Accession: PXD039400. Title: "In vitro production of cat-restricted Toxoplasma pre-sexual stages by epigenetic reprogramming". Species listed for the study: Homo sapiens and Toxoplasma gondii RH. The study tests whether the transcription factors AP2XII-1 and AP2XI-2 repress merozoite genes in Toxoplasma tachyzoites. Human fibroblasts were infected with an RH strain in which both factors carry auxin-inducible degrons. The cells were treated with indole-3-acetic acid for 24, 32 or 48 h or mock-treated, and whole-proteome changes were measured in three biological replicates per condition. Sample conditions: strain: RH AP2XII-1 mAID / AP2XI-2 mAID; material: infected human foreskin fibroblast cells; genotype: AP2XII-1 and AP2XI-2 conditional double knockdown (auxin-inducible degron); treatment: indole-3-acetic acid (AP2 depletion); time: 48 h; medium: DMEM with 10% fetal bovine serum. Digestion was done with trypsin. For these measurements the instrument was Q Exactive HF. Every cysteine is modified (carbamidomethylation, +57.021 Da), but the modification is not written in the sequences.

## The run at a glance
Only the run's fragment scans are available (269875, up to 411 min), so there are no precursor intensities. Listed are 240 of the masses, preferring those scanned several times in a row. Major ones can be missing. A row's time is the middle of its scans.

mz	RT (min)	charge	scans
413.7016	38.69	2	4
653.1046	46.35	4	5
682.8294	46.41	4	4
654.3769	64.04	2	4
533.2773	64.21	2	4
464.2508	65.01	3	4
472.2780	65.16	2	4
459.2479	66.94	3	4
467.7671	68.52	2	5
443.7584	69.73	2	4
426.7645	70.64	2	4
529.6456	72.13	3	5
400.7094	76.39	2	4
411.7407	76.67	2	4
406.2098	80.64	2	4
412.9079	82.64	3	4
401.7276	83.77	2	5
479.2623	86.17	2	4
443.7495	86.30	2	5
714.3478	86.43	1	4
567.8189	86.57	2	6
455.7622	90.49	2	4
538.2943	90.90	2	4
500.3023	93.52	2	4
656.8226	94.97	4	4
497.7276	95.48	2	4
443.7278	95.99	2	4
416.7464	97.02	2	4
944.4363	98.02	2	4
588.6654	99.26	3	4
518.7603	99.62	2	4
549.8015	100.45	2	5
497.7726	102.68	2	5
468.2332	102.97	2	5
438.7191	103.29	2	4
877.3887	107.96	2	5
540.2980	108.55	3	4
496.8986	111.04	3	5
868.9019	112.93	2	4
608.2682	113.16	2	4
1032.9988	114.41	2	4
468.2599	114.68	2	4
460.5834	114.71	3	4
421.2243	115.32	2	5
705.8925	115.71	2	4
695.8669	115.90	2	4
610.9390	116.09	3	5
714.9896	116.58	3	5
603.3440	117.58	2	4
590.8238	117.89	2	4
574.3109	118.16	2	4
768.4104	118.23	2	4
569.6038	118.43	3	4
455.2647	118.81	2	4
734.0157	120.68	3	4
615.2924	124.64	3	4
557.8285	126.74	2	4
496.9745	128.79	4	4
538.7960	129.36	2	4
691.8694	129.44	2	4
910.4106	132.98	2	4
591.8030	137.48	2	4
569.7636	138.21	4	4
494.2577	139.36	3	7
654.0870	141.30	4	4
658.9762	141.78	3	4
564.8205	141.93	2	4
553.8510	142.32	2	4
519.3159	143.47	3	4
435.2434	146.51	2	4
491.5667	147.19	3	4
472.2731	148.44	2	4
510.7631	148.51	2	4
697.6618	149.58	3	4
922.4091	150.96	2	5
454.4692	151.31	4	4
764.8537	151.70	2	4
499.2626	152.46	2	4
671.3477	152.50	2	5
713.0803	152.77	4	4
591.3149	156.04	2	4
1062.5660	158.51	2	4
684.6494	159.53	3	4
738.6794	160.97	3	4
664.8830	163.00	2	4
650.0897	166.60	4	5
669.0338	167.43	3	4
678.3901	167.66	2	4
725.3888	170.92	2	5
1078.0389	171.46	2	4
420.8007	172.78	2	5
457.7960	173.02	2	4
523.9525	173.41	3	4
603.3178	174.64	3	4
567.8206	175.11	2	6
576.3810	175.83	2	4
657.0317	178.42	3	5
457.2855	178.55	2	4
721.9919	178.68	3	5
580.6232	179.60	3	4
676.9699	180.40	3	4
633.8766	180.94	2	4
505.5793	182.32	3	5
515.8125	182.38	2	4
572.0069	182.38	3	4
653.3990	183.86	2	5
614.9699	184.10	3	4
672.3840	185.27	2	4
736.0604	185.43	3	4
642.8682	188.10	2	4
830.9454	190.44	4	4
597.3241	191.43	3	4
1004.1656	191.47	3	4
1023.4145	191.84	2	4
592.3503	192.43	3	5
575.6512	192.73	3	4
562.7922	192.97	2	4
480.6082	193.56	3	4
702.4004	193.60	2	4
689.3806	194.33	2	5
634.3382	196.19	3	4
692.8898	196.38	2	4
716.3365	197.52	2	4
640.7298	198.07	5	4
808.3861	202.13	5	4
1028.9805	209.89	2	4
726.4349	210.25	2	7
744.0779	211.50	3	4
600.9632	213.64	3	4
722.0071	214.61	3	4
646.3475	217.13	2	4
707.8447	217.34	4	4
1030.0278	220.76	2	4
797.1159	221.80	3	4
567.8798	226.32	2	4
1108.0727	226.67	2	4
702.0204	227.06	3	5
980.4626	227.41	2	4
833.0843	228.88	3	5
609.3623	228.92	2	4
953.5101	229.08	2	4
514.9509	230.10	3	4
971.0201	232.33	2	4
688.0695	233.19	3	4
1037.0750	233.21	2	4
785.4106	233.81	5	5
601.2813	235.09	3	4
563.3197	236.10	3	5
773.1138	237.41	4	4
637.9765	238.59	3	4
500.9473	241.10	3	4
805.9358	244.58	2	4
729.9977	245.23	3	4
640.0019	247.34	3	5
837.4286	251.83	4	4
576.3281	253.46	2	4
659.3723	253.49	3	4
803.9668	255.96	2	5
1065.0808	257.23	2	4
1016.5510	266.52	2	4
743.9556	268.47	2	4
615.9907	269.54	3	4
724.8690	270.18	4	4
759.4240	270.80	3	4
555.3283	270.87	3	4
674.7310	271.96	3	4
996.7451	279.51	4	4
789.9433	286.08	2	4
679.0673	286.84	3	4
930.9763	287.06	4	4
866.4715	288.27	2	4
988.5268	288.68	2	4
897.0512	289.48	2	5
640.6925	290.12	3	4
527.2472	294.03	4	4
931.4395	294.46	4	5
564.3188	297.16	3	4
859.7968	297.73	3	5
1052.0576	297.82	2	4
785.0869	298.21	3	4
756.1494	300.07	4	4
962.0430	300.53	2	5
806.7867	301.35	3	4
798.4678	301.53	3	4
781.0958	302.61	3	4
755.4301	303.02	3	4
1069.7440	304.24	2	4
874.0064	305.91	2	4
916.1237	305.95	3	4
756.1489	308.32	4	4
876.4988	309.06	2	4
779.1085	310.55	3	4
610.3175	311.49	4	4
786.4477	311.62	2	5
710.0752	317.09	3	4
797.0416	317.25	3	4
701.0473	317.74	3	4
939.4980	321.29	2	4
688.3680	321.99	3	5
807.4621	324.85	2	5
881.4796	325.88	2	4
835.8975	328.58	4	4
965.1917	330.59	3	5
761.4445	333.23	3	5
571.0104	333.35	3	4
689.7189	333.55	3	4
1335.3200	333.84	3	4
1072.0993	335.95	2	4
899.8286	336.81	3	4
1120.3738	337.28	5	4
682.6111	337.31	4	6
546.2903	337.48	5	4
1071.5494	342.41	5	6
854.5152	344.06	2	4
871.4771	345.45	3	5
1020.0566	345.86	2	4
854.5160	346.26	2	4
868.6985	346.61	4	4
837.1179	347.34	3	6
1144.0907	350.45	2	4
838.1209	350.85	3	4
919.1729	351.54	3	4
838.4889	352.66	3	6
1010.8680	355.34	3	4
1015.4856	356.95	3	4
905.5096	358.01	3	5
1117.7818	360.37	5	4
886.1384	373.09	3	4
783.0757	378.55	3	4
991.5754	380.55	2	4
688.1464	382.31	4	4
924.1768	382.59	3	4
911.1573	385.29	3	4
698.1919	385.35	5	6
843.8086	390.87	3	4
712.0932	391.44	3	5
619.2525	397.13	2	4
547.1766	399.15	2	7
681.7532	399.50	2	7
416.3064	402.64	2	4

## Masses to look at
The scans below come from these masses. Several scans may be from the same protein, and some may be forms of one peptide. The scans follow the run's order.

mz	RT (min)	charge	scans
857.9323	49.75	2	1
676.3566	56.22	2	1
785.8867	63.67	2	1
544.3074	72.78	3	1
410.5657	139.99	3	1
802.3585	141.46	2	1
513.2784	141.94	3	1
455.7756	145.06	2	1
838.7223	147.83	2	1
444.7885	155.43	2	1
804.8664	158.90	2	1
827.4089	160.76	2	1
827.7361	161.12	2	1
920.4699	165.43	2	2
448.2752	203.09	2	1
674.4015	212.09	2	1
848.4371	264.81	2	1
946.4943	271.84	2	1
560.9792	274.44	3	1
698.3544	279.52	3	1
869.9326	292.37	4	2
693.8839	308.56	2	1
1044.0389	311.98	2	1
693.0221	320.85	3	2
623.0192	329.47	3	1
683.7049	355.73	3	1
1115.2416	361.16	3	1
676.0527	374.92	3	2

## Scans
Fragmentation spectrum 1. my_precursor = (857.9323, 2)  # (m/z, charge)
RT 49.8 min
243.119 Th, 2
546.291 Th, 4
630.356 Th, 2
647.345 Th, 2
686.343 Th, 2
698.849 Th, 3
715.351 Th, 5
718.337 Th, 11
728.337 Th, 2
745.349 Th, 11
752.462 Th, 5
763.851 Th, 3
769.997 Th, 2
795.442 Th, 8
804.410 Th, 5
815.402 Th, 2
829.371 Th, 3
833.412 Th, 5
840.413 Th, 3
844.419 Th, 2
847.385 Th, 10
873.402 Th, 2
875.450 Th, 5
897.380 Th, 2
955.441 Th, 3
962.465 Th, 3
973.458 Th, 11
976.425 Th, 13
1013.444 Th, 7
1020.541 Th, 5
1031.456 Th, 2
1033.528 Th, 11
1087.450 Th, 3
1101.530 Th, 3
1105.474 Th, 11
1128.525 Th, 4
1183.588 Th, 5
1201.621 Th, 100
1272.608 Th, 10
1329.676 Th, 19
Suggested sequence: AQNAGAPAGTASSPSSALR at M+1
Chance of being right: 0.90
Not ruled out: nothing close
Ions assigned: 630.356 [y(6)], 804.410 [y(8)], 875.450 [y(9)], 1033.528 [y(11)], 1183.588 [y(13)-H2O], 1201.621 [y(13)], 1329.676 [y(15)]

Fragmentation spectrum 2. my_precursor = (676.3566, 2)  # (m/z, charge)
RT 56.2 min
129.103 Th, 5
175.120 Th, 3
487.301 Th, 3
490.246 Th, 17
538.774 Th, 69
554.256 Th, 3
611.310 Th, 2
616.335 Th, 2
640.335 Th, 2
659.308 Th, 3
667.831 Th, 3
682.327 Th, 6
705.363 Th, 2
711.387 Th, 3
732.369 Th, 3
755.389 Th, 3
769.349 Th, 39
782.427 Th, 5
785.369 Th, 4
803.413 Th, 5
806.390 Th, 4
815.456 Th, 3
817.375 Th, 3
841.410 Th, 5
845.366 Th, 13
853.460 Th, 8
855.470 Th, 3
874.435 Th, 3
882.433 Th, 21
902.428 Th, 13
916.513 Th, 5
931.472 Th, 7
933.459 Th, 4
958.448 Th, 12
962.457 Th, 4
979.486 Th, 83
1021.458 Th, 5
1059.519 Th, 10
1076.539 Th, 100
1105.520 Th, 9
Suggested sequence: FKPPISQTYDR
Chance of being right: 0.99
Not ruled out: nothing close
Ions assigned: 175.120 [y(1)], 490.246 [y(8)^2], 538.774 [y(9)^2], 554.256 [y(4)], 769.349 [y(6)], 882.433 [y(7)], 962.457 [y(8)-NH3], 979.486 [y(8)], 1059.519 [y(9)-NH3], 1076.539 [y(9)]

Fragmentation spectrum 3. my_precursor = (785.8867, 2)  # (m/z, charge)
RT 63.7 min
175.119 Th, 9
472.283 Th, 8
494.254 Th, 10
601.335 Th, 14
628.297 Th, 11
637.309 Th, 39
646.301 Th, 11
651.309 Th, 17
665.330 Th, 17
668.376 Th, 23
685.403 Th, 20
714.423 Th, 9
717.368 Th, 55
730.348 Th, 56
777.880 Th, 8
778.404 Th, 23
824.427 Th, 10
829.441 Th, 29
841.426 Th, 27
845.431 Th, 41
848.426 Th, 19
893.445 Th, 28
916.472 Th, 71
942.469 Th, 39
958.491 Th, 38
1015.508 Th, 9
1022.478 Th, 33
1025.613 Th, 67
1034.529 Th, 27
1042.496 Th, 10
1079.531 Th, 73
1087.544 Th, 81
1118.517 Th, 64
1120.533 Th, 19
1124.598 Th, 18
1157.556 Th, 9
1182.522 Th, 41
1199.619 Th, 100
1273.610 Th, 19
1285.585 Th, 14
Suggested sequence: M[Oxidation]SVRDHDPEVLTR
Chance of being right: 0.60
Not ruled out: none of these (0.40)
Ions assigned: 175.119 [y(1)], 714.423 [y(6)], 829.441 [y(7)], 1118.517 [b(10)-CH4SO], 1182.522 [b(10)]

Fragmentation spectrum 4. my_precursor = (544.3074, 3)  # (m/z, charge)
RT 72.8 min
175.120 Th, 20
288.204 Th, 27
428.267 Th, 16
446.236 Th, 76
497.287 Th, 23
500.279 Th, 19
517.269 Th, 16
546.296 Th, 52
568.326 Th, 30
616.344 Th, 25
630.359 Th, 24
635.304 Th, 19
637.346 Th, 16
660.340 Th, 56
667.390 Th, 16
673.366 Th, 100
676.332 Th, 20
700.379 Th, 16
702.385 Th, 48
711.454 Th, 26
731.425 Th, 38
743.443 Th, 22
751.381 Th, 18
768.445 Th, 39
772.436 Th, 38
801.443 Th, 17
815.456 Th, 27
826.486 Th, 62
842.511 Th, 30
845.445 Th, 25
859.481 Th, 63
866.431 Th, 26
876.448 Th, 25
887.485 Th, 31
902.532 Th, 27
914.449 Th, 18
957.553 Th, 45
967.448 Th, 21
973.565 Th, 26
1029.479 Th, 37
Suggested sequence: AQPHLLAQVGAVPSSR
Chance of being right: 0.90
Not ruled out: nothing close
Ions assigned: 175.120 [y(1)], 446.236 [y(4)], 616.344 [y(6)], 673.366 [y(7)], 731.425 [b(7)], 772.436 [y(8)], 859.481 [b(8)]

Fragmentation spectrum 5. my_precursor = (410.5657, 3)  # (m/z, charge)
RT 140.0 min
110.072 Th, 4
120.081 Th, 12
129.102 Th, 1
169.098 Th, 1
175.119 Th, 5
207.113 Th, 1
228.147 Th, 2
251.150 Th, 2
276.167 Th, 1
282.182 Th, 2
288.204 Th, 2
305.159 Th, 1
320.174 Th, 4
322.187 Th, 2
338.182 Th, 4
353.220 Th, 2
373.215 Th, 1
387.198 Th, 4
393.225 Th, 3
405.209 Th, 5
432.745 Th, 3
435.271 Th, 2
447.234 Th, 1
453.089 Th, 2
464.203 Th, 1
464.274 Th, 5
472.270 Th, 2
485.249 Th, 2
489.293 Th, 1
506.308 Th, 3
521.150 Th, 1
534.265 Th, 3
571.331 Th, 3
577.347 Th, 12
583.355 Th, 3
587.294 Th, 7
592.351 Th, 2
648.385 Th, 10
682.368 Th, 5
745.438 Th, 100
Suggested sequence: FSLHPALAAFR
Chance of being right: 0.99
Not ruled out: nothing close
Ions assigned: 110.072 [H immonium], 120.081 [F immonium], 169.098 [internal-PA], 175.119 [y(1)], 207.113 [a(2)], 251.150 [internal-LH], 282.182 [internal-PAL], 305.159 [y(2)-NH3], 320.174 [internal-SLH-H2O], 322.187 [y(2)], 338.182 [internal-SLH], 353.220 [internal-PALA], 393.225 [y(3)], 447.234 [y(4)-NH3], 485.249 [b(4)], 577.347 [y(5)], 648.385 [y(6)], 745.438 [y(7)]

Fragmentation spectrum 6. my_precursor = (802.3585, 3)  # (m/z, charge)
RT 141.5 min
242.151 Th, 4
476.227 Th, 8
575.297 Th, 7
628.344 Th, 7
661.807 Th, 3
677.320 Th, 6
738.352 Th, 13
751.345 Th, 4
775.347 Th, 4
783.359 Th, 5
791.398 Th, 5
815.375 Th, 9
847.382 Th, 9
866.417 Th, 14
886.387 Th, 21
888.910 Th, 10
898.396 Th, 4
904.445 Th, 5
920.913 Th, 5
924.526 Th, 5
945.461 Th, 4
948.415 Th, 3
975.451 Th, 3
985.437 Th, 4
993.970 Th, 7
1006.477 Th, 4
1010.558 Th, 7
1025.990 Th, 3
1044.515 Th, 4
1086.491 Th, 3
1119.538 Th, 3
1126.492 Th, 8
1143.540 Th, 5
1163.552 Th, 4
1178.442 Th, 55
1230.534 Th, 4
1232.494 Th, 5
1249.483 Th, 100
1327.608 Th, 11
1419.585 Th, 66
Suggested sequence: DWKEESEATPSGTVFCADAFR at M+2
Chance of being right: 0.80
Not ruled out: none of these (0.20)
Ions assigned: 886.387 [y(7)], 948.415 [b(17)^2], 985.437 [y(8)], 1086.491 [y(9)], 1126.492 [y(10)-NH3], 1143.540 [y(10)], 1230.534 [y(11)], 1327.608 [y(12)]

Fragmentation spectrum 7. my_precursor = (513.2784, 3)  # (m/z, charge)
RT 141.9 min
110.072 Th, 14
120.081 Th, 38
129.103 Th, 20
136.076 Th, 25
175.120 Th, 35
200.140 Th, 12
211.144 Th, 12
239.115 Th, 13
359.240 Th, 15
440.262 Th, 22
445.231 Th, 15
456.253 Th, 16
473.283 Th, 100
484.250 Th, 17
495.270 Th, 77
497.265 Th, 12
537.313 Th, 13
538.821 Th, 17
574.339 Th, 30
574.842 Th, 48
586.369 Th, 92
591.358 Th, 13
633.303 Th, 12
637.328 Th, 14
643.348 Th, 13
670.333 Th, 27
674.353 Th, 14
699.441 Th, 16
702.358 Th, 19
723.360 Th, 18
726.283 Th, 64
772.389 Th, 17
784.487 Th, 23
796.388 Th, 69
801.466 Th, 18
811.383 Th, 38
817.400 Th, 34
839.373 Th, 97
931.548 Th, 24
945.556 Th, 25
Suggested sequence: AQMHEELLLNLAR
Chance of being right: 0.99
Not ruled out: nothing close
Ions assigned: 110.072 [H immonium], 175.120 [y(1)], 359.240 [y(3)], 456.253 [y(4)-NH3], 473.283 [y(4)], 586.369 [y(5)], 699.441 [y(6)], 726.283 [b(6)], 839.373 [b(7)]

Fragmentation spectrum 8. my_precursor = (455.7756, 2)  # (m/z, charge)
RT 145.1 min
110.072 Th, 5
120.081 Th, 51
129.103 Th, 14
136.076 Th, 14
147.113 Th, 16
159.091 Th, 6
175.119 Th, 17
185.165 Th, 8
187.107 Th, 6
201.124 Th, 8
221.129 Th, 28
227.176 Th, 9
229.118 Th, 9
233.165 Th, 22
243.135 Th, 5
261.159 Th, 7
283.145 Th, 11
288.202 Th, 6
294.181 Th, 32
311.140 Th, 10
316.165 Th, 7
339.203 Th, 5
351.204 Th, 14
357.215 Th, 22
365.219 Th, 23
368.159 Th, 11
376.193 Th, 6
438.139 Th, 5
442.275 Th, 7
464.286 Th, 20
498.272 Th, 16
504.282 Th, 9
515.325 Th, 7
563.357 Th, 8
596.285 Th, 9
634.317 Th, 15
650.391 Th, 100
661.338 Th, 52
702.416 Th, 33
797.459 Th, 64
Suggested sequence: LFSVVAFK
Chance of being right: 0.99
Not ruled out: nothing close
Ions assigned: 120.081 [F immonium], 129.103 [y(1)-H2O], 147.113 [y(1)], 187.107 [internal-SV], 233.165 [a(2)], 261.159 [b(2)], 294.181 [y(2)], 357.215 [internal-SVVA], 365.219 [y(3)], 464.286 [y(4)], 563.357 [y(5)], 650.391 [y(6)], 797.459 [y(7)]

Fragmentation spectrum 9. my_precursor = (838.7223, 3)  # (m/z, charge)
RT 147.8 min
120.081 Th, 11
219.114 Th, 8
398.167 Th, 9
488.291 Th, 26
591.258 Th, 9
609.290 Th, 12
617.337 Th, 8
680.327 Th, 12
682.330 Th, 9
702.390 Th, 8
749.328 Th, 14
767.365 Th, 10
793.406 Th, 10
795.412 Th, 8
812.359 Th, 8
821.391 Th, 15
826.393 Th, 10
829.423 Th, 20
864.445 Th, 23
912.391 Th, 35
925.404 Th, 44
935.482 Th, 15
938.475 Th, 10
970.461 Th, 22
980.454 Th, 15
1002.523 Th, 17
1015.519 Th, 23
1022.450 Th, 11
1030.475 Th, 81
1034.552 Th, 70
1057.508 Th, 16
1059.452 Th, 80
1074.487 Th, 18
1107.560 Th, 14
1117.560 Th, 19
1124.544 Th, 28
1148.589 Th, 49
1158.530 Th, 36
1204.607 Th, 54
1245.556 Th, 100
Suggested sequence: unidentified

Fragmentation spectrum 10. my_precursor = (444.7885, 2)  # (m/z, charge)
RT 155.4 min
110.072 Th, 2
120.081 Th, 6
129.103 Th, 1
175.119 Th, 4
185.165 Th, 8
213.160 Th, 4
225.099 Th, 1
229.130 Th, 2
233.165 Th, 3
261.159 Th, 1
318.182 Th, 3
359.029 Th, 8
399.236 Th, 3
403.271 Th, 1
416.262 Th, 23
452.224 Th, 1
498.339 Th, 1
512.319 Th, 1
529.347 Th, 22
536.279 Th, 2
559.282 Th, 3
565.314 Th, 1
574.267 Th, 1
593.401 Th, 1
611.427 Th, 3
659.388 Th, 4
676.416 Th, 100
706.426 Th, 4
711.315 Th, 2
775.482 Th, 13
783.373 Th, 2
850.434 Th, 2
Suggested sequence: LVFLGLAR
Chance of being right: 0.99
Not ruled out: nothing close
Ions assigned: 120.081 [F immonium], 175.119 [y(1)], 185.165 [a(2)], 213.160 [b(2)], 229.130 [y(2)-NH3], 233.165 [internal-FL-CO], 261.159 [internal-FL], 318.182 [internal-FLG], 399.236 [y(4)-NH3], 416.262 [y(4)], 512.319 [b(5)-H2O], 529.347 [y(5)], 659.388 [y(6)-NH3], 676.416 [y(6)], 775.482 [y(7)]

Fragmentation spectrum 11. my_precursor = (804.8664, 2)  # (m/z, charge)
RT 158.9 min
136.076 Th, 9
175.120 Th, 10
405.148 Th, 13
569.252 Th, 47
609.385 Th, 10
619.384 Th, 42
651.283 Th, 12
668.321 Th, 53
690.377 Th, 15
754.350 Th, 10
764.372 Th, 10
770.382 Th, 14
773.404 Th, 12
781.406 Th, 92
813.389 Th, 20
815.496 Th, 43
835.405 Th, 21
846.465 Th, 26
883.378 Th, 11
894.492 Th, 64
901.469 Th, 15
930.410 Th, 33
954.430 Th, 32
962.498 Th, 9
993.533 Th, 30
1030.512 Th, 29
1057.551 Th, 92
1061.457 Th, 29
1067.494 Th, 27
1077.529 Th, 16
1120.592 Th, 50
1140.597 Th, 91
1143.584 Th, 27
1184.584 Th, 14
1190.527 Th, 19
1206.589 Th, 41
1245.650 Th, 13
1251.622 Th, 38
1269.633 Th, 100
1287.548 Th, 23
Suggested sequence: M[Oxidation]QEM[Oxidation]YLLVFCSR
Chance of being right: 0.99
Not ruled out: nothing close
Ions assigned: 136.076 [Y immonium], 175.120 [y(1)], 405.148 [b(3)], 569.252 [y(4)], 668.321 [y(5)], 764.372 [y(6)-NH3], 781.406 [y(6)], 894.492 [y(7)], 1057.551 [y(8)], 1140.597 [y(9)-CH4SO], 1269.633 [y(10)-CH4SO]

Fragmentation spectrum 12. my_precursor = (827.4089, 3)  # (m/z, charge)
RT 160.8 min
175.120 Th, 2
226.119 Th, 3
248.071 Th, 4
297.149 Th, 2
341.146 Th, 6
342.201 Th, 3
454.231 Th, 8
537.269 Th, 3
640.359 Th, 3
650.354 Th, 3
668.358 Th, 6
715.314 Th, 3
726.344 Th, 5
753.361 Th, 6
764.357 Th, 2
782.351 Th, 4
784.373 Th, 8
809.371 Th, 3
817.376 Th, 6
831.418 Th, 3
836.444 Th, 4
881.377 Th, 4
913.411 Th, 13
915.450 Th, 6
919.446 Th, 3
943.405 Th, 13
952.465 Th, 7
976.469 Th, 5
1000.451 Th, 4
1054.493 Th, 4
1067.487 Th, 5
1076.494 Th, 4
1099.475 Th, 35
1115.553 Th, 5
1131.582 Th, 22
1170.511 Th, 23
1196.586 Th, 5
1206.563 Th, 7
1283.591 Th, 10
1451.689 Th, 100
Suggested sequence: SCLPQDITLPALAGEEGQEAHSR at M+1
Chance of being right: 0.90
Not ruled out: nothing close
Ions assigned: 175.120 [y(1)], 226.119 [internal-PQ], 248.071 [b(2)], 341.146 [internal-PQD], 454.231 [internal-LPQD], 668.358 [internal-PQDITL], 726.344 [y(14)^2], 784.373 [y(7)], 913.411 [y(8)], 1099.475 [y(10)], 1170.511 [y(11)], 1196.586 [b(11)], 1283.591 [y(12)], 1451.689 [y(14)]

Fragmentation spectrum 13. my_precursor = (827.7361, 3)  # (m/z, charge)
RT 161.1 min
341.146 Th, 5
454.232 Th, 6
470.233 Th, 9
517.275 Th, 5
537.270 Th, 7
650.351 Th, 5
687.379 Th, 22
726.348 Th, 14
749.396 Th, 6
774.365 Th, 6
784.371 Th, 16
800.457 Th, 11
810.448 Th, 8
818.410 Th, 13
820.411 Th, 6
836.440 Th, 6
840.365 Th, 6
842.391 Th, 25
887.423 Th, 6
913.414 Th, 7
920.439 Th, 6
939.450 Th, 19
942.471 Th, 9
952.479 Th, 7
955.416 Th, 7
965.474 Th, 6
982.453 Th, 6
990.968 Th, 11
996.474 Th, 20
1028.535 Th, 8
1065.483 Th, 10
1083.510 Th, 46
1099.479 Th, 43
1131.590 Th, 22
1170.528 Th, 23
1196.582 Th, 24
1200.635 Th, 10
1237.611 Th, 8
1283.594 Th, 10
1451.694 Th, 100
Suggested sequence: SCLPQDITLPALAGEEGQEAHSR at M+2
Chance of being right: 0.85
Not ruled out: none of these (0.15)
Ions assigned: 341.146 [internal-PQD], 454.232 [internal-LPQD], 726.348 [y(14)^2], 784.371 [y(7)], 913.414 [y(8)], 1099.479 [y(10)], 1170.528 [y(11)], 1283.594 [y(12)], 1451.694 [y(14)]

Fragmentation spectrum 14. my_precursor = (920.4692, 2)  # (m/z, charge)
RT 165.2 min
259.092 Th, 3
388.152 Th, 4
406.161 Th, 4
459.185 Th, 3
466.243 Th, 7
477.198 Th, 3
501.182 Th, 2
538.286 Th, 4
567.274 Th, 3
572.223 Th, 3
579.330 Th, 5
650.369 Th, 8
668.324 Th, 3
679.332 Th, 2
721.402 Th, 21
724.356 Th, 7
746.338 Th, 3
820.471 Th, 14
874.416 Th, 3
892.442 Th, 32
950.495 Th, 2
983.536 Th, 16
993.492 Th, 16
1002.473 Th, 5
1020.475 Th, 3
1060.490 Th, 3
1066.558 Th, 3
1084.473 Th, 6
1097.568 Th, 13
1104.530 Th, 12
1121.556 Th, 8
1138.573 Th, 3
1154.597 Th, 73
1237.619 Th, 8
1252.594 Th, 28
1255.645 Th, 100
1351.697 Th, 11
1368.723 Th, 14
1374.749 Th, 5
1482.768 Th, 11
Suggested sequence: EVENLTGNYVAALGAYR
Chance of being right: 0.99
Not ruled out: nothing close
Ions assigned: 466.243 [y(4)], 567.274 [b(5)-H2O], 579.330 [y(5)], 650.369 [y(6)], 668.324 [b(6)-H2O], 721.402 [y(7)], 820.471 [y(8)], 983.536 [y(9)], 1002.473 [b(9)-H2O], 1020.475 [b(9)], 1097.568 [y(10)], 1154.597 [y(11)], 1237.619 [y(12)-H2O], 1255.645 [y(12)], 1351.697 [y(13)-NH3], 1368.723 [y(13)], 1482.768 [y(14)]
Another precursor seems to contribute: EEFAIMQTPAGELYDK [z=2] - 259.092 [b(2)], 406.161 [b(3)], 477.198 [b(4)], 538.286 [y(4)], 724.356 [y(6)], 892.442 [y(8)], 993.492 [y(9)], 1121.556 [y(10)], 1252.594 [y(11)]

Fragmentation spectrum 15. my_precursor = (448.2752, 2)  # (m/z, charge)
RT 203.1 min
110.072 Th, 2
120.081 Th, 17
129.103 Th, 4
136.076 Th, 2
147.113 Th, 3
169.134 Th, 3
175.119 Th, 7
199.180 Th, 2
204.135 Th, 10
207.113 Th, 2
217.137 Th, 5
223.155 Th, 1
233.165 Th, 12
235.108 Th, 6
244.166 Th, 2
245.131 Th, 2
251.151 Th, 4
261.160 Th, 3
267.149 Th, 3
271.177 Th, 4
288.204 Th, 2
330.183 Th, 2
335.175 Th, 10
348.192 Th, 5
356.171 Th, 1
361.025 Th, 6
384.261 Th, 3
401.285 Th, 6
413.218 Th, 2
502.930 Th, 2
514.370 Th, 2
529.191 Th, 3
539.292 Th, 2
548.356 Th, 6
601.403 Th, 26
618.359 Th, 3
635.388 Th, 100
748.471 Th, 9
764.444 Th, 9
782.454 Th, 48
Suggested sequence: LFSFLIR
Chance of being right: 0.95
Not ruled out: nothing close
Ions assigned: 120.081 [F immonium], 175.119 [y(1)], 207.113 [internal-FS-CO], 233.165 [a(2)], 235.108 [internal-FS], 261.160 [b(2)], 271.177 [y(2)-NH3], 288.204 [y(2)], 330.183 [b(3)-H2O], 348.192 [b(3)], 384.261 [y(3)-NH3], 401.285 [y(3)], 548.356 [y(4)], 618.359 [y(5)-NH3], 635.388 [y(5)], 764.444 [y(6)-H2O], 782.454 [y(6)]

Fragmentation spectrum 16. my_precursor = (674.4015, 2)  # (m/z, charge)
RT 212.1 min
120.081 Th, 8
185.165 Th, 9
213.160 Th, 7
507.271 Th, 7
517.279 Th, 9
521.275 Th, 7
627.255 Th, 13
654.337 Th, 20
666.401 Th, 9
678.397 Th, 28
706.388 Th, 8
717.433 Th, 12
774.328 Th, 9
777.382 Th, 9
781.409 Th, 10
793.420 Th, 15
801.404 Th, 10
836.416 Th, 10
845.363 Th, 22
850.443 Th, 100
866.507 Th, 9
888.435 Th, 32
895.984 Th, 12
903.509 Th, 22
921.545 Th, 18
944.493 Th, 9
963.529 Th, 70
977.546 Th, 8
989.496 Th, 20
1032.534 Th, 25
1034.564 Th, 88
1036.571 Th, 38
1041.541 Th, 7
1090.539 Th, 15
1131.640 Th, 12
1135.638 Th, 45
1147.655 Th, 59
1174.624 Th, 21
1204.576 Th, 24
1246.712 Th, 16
Suggested sequence: VLVDGTFLTAALK
Chance of being right: 0.90
Not ruled out: nothing close
Ions assigned: 120.081 [F immonium], 185.165 [a(2)], 213.160 [b(2)], 921.545 [y(9)], 1036.571 [y(10)], 1135.638 [y(11)]
Another precursor seems to contribute: SSM[Oxidation]EILHNTTSFFNAFR [z=3] - 507.271 [y(4)], 654.337 [y(5)], 801.404 [y(6)], 888.435 [y(7)], 1204.576 [y(10)]

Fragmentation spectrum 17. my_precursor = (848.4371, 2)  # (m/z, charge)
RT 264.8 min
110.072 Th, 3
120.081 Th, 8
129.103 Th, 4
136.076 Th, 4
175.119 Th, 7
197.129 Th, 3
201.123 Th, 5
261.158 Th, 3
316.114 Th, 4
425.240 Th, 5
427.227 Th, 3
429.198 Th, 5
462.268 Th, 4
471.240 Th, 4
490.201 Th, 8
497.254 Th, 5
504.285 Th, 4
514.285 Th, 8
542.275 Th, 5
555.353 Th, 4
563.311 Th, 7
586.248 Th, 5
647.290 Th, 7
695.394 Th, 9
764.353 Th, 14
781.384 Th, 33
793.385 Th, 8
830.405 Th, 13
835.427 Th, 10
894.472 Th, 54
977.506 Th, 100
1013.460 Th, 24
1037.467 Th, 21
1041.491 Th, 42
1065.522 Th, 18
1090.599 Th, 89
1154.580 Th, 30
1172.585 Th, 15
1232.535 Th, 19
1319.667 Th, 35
Suggested sequence: LAEDLLM[Oxidation]LW[Dioxidation]TSSLR
Chance of being right: 0.90
Not ruled out: nothing close
Ions assigned: 175.119 [y(1)], 316.114 [internal-AED], 429.198 [b(4)], 462.268 [y(4)], 514.285 [a(5)], 542.275 [b(5)], 563.311 [y(5)], 764.353 [y(6)-NH3], 781.384 [y(6)], 894.472 [y(7)], 977.506 [y(8)-CH4SO], 1041.491 [y(8)], 1154.580 [y(9)]

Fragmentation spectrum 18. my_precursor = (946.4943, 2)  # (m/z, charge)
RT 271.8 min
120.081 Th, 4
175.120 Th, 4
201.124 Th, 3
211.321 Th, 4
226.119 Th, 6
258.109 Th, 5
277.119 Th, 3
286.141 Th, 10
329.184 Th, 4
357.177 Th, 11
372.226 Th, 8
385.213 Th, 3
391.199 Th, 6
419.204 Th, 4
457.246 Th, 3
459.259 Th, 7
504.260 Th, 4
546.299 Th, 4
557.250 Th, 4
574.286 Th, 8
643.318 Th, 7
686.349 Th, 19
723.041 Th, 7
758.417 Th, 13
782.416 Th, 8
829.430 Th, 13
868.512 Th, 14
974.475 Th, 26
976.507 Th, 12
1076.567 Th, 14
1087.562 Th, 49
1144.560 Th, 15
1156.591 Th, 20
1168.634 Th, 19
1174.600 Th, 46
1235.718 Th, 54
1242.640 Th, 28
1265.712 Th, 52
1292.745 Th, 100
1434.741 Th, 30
Suggested sequence: VDAAVFLSLSEALDSPQK at M+2
Chance of being right: 0.90
Not ruled out: nothing close
Ions assigned: 120.081 [F immonium], 258.109 [internal-DAA], 286.141 [b(3)], 329.184 [a(4)], 357.177 [b(4)], 372.226 [y(3)], 459.259 [y(4)], 557.250 [y(5)-NH3], 574.286 [y(5)], 758.417 [y(7)], 974.475 [y(9)], 1087.562 [y(10)], 1156.591 [y(11)-H2O], 1174.600 [y(11)], 1434.741 [y(13)]

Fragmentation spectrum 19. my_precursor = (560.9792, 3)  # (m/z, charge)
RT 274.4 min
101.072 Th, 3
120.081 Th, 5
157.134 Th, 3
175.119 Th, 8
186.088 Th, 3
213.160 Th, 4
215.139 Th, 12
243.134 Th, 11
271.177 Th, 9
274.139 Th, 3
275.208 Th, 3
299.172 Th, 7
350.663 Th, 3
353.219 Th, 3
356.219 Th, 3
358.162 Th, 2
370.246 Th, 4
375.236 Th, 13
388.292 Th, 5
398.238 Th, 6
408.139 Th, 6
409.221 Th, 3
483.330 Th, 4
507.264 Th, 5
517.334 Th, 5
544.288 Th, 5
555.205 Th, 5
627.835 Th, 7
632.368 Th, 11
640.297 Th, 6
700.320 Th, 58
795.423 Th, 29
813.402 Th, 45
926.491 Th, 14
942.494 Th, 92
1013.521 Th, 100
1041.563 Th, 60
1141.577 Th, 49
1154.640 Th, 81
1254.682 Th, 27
Suggested sequence: LEIALQSLLHCLDR
Chance of being right: 0.99
Not ruled out: nothing close
Ions assigned: 101.072 [Q immonium], 175.119 [y(1)], 215.139 [a(2)], 243.134 [b(2)], 350.663 [y(5)^2], 356.219 [b(3)], 507.264 [y(8)^2], 627.835 [y(10)^2], 700.320 [y(5)], 813.402 [y(6)], 926.491 [y(7)], 1013.521 [y(8)], 1141.577 [y(9)]
Another precursor seems to contribute: GAGGALVLVFYDELKK [z=3] - 186.088 [b(3)], 275.208 [y(2)], 388.292 [y(3)], 517.334 [y(4)], 795.423 [y(6)], 942.494 [y(7)], 1041.563 [y(8)], 1154.640 [y(9)]

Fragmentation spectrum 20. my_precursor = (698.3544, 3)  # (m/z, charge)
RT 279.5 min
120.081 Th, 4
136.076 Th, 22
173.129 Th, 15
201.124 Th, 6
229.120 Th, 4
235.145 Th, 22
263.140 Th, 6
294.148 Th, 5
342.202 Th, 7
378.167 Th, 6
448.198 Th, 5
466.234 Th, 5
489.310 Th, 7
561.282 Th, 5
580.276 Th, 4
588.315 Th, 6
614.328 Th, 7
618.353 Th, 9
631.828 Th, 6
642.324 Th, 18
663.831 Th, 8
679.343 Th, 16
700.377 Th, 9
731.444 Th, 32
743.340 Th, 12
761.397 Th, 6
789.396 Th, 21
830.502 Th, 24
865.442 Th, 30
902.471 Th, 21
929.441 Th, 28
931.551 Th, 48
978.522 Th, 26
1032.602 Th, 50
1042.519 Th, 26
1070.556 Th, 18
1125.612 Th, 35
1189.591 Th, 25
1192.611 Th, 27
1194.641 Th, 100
Suggested sequence: YVDLLYHFISVYNTAM[Oxidation]K
Chance of being right: 0.99
Not ruled out: nothing close
Ions assigned: 120.081 [F immonium], 136.076 [Y immonium], 235.145 [a(2)], 263.140 [b(2)], 294.148 [y(2)], 342.202 [internal-DLL], 378.167 [b(3)], 448.198 [internal-YHF], 466.234 [y(4)], 561.282 [internal-LYHF], 580.276 [y(5)], 631.828 [y(11)-CH4SO^2], 663.831 [y(11)^2], 679.343 [y(6)-CH4SO], 743.340 [y(6)], 865.442 [y(8)-CH4SO], 929.441 [y(8)], 978.522 [y(9)-CH4SO], 1042.519 [y(9)], 1189.591 [y(10)]

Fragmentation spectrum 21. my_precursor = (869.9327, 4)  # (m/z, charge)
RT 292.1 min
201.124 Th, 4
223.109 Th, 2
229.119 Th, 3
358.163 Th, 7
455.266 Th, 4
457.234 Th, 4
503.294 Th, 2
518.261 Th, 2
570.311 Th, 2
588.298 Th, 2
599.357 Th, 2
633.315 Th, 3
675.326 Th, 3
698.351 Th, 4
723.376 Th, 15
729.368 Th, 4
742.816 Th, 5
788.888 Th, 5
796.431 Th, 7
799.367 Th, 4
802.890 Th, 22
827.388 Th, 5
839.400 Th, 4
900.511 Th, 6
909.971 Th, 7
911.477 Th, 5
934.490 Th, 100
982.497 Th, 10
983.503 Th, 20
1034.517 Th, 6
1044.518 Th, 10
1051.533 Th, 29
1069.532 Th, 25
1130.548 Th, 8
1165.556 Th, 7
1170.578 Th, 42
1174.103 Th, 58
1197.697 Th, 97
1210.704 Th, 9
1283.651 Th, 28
Suggested sequence: SDEGADTPPFLPFHFSGPGEGHPSLANVLLSQR
Chance of being right: 0.90
Not ruled out: nothing close
Ions assigned: 201.124 [internal-SL], 455.266 [internal-PPFL], 503.294 [y(4)], 599.357 [y(11)^2], 900.511 [y(8)], 909.971 [y(18)^2], 934.490 [y(26)^3], 983.503 [y(19)^2], 1130.548 [y(32)^3], 1174.103 [y(22)^2], 1197.697 [y(11)]

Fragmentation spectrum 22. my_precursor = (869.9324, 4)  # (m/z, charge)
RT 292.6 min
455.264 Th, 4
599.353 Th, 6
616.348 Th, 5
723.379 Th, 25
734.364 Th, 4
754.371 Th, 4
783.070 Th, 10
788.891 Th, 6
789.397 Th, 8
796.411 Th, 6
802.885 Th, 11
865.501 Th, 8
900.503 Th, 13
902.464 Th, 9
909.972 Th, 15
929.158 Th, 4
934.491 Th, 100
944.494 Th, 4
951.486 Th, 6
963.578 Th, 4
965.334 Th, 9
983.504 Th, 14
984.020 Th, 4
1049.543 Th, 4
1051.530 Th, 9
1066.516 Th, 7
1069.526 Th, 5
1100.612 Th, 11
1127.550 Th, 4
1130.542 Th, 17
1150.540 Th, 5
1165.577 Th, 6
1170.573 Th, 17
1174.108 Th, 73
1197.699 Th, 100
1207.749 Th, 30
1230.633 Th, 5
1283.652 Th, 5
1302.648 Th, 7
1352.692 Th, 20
Same precursor as scan 21. Recurring here: that scan's y(11), y(11)^2, y(18)^2, y(19)^2, y(22)^2, y(26)^3 and y(32)^3.
Suggested sequence: SDEGADTPPFLPFHFSGPGEGHPSLANVLLSQR
Chance of being right: 0.90
Not ruled out: nothing close
Ions assigned: 455.264 [internal-PPFL], 599.353 [y(11)^2], 783.070 [y(22)^3], 909.972 [y(18)^2], 934.491 [y(26)^3], 983.504 [y(19)^2], 1130.542 [y(32)^3], 1165.577 [y(22)-NH3^2], 1174.108 [y(22)^2], 1197.699 [y(11)], 1230.633 [y(23)^2], 1352.692 [y(25)^2]

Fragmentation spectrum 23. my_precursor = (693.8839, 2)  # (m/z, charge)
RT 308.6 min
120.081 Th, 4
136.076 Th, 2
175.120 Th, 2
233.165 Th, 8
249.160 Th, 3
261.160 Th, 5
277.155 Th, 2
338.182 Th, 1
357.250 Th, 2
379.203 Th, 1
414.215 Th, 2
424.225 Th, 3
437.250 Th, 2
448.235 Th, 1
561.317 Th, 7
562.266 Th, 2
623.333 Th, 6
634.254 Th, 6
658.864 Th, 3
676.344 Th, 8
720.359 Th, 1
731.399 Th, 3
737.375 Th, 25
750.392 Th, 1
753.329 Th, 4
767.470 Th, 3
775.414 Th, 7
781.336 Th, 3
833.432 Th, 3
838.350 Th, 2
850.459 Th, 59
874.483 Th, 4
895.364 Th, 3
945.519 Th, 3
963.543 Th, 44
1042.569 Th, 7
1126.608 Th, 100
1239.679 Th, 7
Suggested sequence: FLYILNWVYR
Chance of being right: 0.99
Not ruled out: nothing close
Ions assigned: 120.081 [F immonium], 136.076 [Y immonium], 175.120 [y(1)], 233.165 [a(2)], 249.160 [internal-LY-CO], 261.160 [b(2)], 277.155 [internal-LY], 338.182 [y(2)], 414.215 [internal-LNW], 424.225 [b(3)], 437.250 [y(3)], 623.333 [y(4)], 737.375 [y(5)], 833.432 [y(6)-NH3], 850.459 [y(6)], 963.543 [y(7)], 1126.608 [y(8)]

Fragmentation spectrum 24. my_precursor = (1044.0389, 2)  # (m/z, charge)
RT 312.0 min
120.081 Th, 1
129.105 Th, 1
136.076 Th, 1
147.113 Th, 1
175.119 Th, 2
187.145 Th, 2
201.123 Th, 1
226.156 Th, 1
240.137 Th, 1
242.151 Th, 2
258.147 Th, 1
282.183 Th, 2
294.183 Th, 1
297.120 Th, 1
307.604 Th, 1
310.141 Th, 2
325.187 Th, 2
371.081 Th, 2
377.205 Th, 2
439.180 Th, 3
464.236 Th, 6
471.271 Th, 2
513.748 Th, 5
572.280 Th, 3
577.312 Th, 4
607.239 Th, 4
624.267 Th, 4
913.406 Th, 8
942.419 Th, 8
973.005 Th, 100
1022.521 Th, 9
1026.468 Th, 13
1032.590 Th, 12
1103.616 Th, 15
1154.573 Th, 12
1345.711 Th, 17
Suggested sequence: AAPPDENAFAALQTLLSTEK
Chance of being right: 0.90
Not ruled out: nothing close
Ions assigned: 120.081 [F immonium], 147.113 [y(1)], 201.123 [internal-LS], 240.137 [b(3)], 242.151 [internal-LQ], 258.147 [y(2)-H2O], 310.141 [internal-PPD], 377.205 [y(3)], 439.180 [internal-PPDE], 464.236 [y(4)], 577.312 [y(5)], 624.267 [internal-PPDENA], 913.406 [b(9)], 973.005 [y(18)^2], 1032.590 [y(9)], 1103.616 [y(10)]

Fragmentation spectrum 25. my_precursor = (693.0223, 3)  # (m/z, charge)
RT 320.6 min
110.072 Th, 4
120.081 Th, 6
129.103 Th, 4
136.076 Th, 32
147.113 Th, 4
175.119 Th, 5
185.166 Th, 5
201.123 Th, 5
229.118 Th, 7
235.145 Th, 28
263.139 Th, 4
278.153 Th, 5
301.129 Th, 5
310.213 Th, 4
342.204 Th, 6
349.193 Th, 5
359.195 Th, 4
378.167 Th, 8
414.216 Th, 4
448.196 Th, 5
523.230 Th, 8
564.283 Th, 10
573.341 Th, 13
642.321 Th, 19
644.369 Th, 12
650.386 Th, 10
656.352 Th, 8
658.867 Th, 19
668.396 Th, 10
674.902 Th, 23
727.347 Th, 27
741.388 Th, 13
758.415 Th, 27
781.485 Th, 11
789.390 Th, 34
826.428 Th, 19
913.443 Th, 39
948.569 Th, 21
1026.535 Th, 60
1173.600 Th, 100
Compared with scan 20, the neutral mass is about 16.00 Da lighter. Recurring here: that scan's b(2) and b(3). Shifted by that mass: scan 20's y(2) to 278.153, y(5) to 564.283, y(6) to 727.347, y(8) to 913.443, y(9) to 1026.535.
Suggested sequence: YVDLLYHFISVYNTAMK
Chance of being right: 0.99
Not ruled out: nothing close
Ions assigned: 110.072 [H immonium], 120.081 [F immonium], 129.103 [y(1)-H2O], 136.076 [Y immonium], 147.113 [y(1)], 201.123 [internal-IS], 229.118 [internal-DL], 235.145 [a(2)], 263.139 [b(2)], 278.153 [y(2)], 301.129 [internal-YH], 342.204 [internal-DLL], 349.193 [y(3)], 378.167 [b(3)], 414.216 [internal-LYH], 448.196 [internal-YHF], 564.283 [y(5)], 727.347 [y(6)], 826.428 [y(7)], 913.443 [y(8)], 1026.535 [y(9)], 1173.600 [y(10)]

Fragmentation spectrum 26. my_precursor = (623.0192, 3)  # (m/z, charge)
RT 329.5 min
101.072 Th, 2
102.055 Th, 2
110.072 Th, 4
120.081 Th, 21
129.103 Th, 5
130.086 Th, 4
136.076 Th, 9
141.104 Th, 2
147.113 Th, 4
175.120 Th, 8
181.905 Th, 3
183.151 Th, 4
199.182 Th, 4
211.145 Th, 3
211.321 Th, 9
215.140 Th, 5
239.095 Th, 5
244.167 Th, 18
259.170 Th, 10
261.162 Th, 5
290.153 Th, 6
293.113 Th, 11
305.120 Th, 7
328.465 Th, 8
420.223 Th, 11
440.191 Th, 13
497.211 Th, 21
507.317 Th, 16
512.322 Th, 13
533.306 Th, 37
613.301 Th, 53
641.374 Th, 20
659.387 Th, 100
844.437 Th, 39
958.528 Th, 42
Suggested sequence: KQLAAFLEGFYEIIPK
Chance of being right: 0.90
Not ruled out: nothing close
Ions assigned: 101.072 [Q immonium], 102.055 [E immonium], 120.081 [F immonium], 129.103 [y(1)-H2O], 130.086 [y(1)-NH3], 136.076 [Y immonium], 147.113 [y(1)], 183.151 [internal-IP-CO], 211.145 [internal-IP], 244.167 [y(2)], 261.162 [internal-FL], 293.113 [internal-YE], 512.322 [b(5)], 641.374 [b(6)-H2O], 659.387 [b(6)], 958.528 [b(9)]

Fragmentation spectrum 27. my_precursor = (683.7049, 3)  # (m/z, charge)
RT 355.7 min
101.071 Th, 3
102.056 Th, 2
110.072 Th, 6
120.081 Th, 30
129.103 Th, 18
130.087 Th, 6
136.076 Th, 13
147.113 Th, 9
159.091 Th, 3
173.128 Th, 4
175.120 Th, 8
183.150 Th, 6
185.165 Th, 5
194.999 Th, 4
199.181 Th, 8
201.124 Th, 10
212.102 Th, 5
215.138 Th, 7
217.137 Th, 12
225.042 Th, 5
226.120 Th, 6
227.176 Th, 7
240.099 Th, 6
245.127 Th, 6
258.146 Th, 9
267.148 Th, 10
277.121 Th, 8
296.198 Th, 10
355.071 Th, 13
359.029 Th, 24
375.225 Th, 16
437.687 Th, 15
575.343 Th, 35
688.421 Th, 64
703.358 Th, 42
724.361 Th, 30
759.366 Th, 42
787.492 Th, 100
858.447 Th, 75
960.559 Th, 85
Suggested sequence: GVMDKVEVFEQVLSLVEK
Chance of being right: 0.90
Not ruled out: nothing close
Ions assigned: 101.071 [Q immonium], 102.056 [E immonium], 120.081 [F immonium], 129.103 [a(2)], 130.087 [y(1)-NH3], 147.113 [y(1)], 173.128 [internal-LS-CO], 201.124 [internal-LS], 258.146 [y(2)-H2O], 375.225 [y(3)], 575.343 [y(5)], 688.421 [y(6)], 759.366 [b(7)], 787.492 [y(7)], 858.447 [b(8)]

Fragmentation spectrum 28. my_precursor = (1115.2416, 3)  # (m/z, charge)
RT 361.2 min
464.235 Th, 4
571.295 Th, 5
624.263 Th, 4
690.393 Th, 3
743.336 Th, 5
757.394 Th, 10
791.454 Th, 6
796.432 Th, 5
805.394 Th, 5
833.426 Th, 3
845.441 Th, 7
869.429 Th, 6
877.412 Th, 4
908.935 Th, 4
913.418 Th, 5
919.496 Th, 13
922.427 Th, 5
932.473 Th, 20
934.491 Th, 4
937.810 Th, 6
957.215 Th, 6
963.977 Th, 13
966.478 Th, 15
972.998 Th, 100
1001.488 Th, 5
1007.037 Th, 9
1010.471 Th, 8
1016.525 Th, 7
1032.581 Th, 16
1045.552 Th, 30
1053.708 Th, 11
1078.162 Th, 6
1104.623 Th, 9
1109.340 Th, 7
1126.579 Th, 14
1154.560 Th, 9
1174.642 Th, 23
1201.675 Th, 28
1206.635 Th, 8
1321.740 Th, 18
Compared with scan 24, this peptide measures about 1256.64 Da heavier. Recurring here: scan 24's y(4), y(9) and y(18)^2.
Suggested sequence: YSPCLLALQPNAAPPDENAFAALQTLLSTEK
Chance of being right: 0.90
Not ruled out: nothing close
Ions assigned: 464.235 [y(4)], 624.263 [internal-PPDENA], 690.393 [y(6)], 791.454 [y(7)], 805.394 [b(7)], 919.496 [y(8)], 963.977 [y(18)-H2O^2], 972.998 [y(18)^2], 1032.581 [y(9)], 1126.579 [b(10)-NH3], 1321.740 [y(12)]

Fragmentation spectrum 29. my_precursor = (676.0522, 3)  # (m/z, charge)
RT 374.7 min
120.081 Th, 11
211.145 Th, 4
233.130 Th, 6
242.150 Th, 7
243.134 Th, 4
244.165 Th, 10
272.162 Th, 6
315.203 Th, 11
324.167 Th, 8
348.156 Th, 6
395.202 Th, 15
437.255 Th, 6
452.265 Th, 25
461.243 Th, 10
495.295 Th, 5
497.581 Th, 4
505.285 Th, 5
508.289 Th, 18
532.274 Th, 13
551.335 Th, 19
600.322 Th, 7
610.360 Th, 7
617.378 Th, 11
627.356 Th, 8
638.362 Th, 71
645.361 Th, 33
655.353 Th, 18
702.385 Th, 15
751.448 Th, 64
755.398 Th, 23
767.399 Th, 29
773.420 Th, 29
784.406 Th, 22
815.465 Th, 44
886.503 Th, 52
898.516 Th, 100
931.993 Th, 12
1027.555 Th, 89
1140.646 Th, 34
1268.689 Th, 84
Suggested sequence: LPYSLALGALEFLSVHAPK
Chance of being right: 0.99
Not ruled out: nothing close
Ions assigned: 120.081 [F immonium], 211.145 [b(2)], 242.150 [internal-ALG], 243.134 [internal-LE], 244.165 [y(2)], 272.162 [internal-SLA], 315.203 [y(3)], 324.167 [internal-SVH], 348.156 [internal-PYS], 395.202 [internal-SVHA], 437.255 [internal-LSVH], 452.265 [y(4)], 461.243 [b(4)], 505.285 [y(9)-H2O^2], 532.274 [internal-PYSLA], 551.335 [y(5)], 627.356 [b(6)-H2O], 638.362 [y(6)], 645.361 [b(6)], 751.448 [y(7)], 815.465 [b(8)], 886.503 [b(9)], 898.516 [y(8)], 1027.555 [y(9)], 1140.646 [y(10)], 1268.689 [y(12)]

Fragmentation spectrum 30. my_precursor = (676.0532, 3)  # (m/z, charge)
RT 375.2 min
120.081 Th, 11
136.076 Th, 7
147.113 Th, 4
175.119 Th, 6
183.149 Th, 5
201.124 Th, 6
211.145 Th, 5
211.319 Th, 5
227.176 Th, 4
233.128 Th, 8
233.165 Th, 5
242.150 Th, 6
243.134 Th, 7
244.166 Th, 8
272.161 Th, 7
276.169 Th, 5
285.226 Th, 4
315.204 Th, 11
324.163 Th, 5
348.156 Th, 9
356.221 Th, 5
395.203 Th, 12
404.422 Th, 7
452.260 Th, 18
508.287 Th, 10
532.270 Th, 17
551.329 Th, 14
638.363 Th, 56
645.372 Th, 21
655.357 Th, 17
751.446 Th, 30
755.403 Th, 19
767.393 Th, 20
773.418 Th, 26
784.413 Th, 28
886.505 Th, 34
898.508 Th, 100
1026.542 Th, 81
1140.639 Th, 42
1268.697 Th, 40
Same precursor as scan 29. Shared peaks include scan 29's y(3), y(4), y(5), y(6), y(7), y(8), y(10) and y(12).
Suggested sequence: LPYSLALGALEFLSVHAPK
Chance of being right: 0.99
Not ruled out: nothing close
Ions assigned: 120.081 [F immonium], 136.076 [Y immonium], 147.113 [y(1)], 183.149 [a(2)], 201.124 [internal-SL], 211.145 [b(2)], 242.150 [internal-ALG], 243.134 [internal-LE], 244.166 [y(2)], 272.161 [internal-SLA], 276.169 [y(5)^2], 315.204 [y(3)], 348.156 [internal-PYS], 395.203 [internal-SVHA], 452.260 [y(4)], 551.329 [y(5)], 638.363 [y(6)], 751.446 [y(7)], 886.505 [b(9)], 898.508 [y(8)], 1140.639 [y(10)], 1268.697 [y(12)]

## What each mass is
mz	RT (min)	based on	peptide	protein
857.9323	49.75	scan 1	AQNAGAPAGTASSPSSALR at M+1	U3 snoRNP, related protein (V4ZP70)
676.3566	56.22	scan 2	FKPPISQTYDR	Endoplasmic reticulum retention receptor (A0A0F7V030)
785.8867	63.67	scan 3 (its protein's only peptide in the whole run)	M[Oxidation]SVRDHDPEVLTR (uncertain)	LINC01590, if the peptide is right (rests on one peptide)
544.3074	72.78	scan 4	AQPHLLAQVGAVPSSR	NudC family protein (A0A7J6JV75)
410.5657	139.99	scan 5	FSLHPALAAFR	U3 snoRNP, related protein (V4ZP70)
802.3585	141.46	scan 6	DWKEESEATPSGTVFCADAFR at M+2 (uncertain)	U3 snoRNP, related protein (V4ZP70), if the peptide is right
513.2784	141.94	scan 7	AQMHEELLLNLAR	NudC family protein (A0A7J6JV75)
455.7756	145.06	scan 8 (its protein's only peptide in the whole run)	LFSVVAFK	CALHM5 (rests on one peptide)
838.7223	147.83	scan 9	no label	-
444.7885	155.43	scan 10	LVFLGLAR	Uncharacterized protein (A0A0F7V5F6)
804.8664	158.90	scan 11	M[Oxidation]QEM[Oxidation]YLLVFCSR	Endoplasmic reticulum retention receptor (A0A0F7V030)
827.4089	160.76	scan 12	SCLPQDITLPALAGEEGQEAHSR at M+1	Uncharacterized protein (A0A0F7V5F6)
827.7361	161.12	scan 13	SCLPQDITLPALAGEEGQEAHSR at M+2	Uncharacterized protein (A0A0F7V5F6)
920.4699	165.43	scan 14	EVENLTGNYVAALGAYR	Endoplasmic reticulum retention receptor (A0A0F7V030)
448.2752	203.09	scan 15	LFSFLIR	Uncharacterized protein (A0A0F7V5F6)
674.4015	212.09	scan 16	VLVDGTFLTAALK	U3 snoRNP, related protein (V4ZP70)
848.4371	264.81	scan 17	LAEDLLM[Oxidation]LW[Dioxidation]TSSLR	Uncharacterized protein (A0A0F7V5F6)
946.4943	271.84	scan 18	VDAAVFLSLSEALDSPQK at M+2	Uncharacterized protein (A0A0F7V5F6)
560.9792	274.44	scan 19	LEIALQSLLHCLDR	Uncharacterized protein (A0A0F7V5F6)
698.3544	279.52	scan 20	YVDLLYHFISVYNTAM[Oxidation]K	Endoplasmic reticulum retention receptor (A0A0F7V030)
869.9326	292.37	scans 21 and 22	SDEGADTPPFLPFHFSGPGEGHPSLANVLLSQR	Uncharacterized protein (A0A0F7V5F6)
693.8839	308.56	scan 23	FLYILNWVYR	Endoplasmic reticulum retention receptor (A0A0F7V030)
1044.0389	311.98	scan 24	AAPPDENAFAALQTLLSTEK	Uncharacterized protein (A0A0F7V5F6)
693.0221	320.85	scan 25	YVDLLYHFISVYNTAMK	Endoplasmic reticulum retention receptor (A0A0F7V030)
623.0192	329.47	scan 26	KQLAAFLEGFYEIIPK	HUWE1
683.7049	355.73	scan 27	GVMDKVEVFEQVLSLVEK	Uncharacterized protein (A0A0F7V5F6)
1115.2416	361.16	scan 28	YSPCLLALQPNAAPPDENAFAALQTLLSTEK	Uncharacterized protein (A0A0F7V5F6)
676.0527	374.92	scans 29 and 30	LPYSLALGALEFLSVHAPK	Uncharacterized protein (A0A0F7V5F6)

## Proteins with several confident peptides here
- Scans 1, 5 and 16: 3 peptides of U3 snoRNP, related protein (TGVEG_292190, V4ZP70, Toxoplasma gondii). These scans cover residues 105-117, 231-241 and 375-393 of its 450 residues. Scan 6 may belong here too.
- Scans 2, 11, 14, 20, 23 and 25: 5 peptides of Endoplasmic reticulum retention receptor (BN1205_078160, A0A0F7V030, Toxoplasma gondii). These scans cover residues 38-66, 82-92 and 148-174 of its 223 residues.
- Scans 4 and 7: 2 peptides of NudC family protein (TGRH88_062820, A0A7J6JV75, Toxoplasma gondii). These scans cover residues 12-24 and 90-105 of its 384 residues.
- Scans 10, 12, 13, 15, 17, 18, 19, 21, 22, 24, 27, 28, 29 and 30: 11 peptides of Uncharacterized protein (BN1205_068060, A0A0F7V5F6, Toxoplasma gondii). These scans cover residues 42-55, 116-122, 330-343, 417-439, 549-581, 888-906, 997-1004, 1061-1078, 1126-1143 and 1180-1210 of its 1273 residues.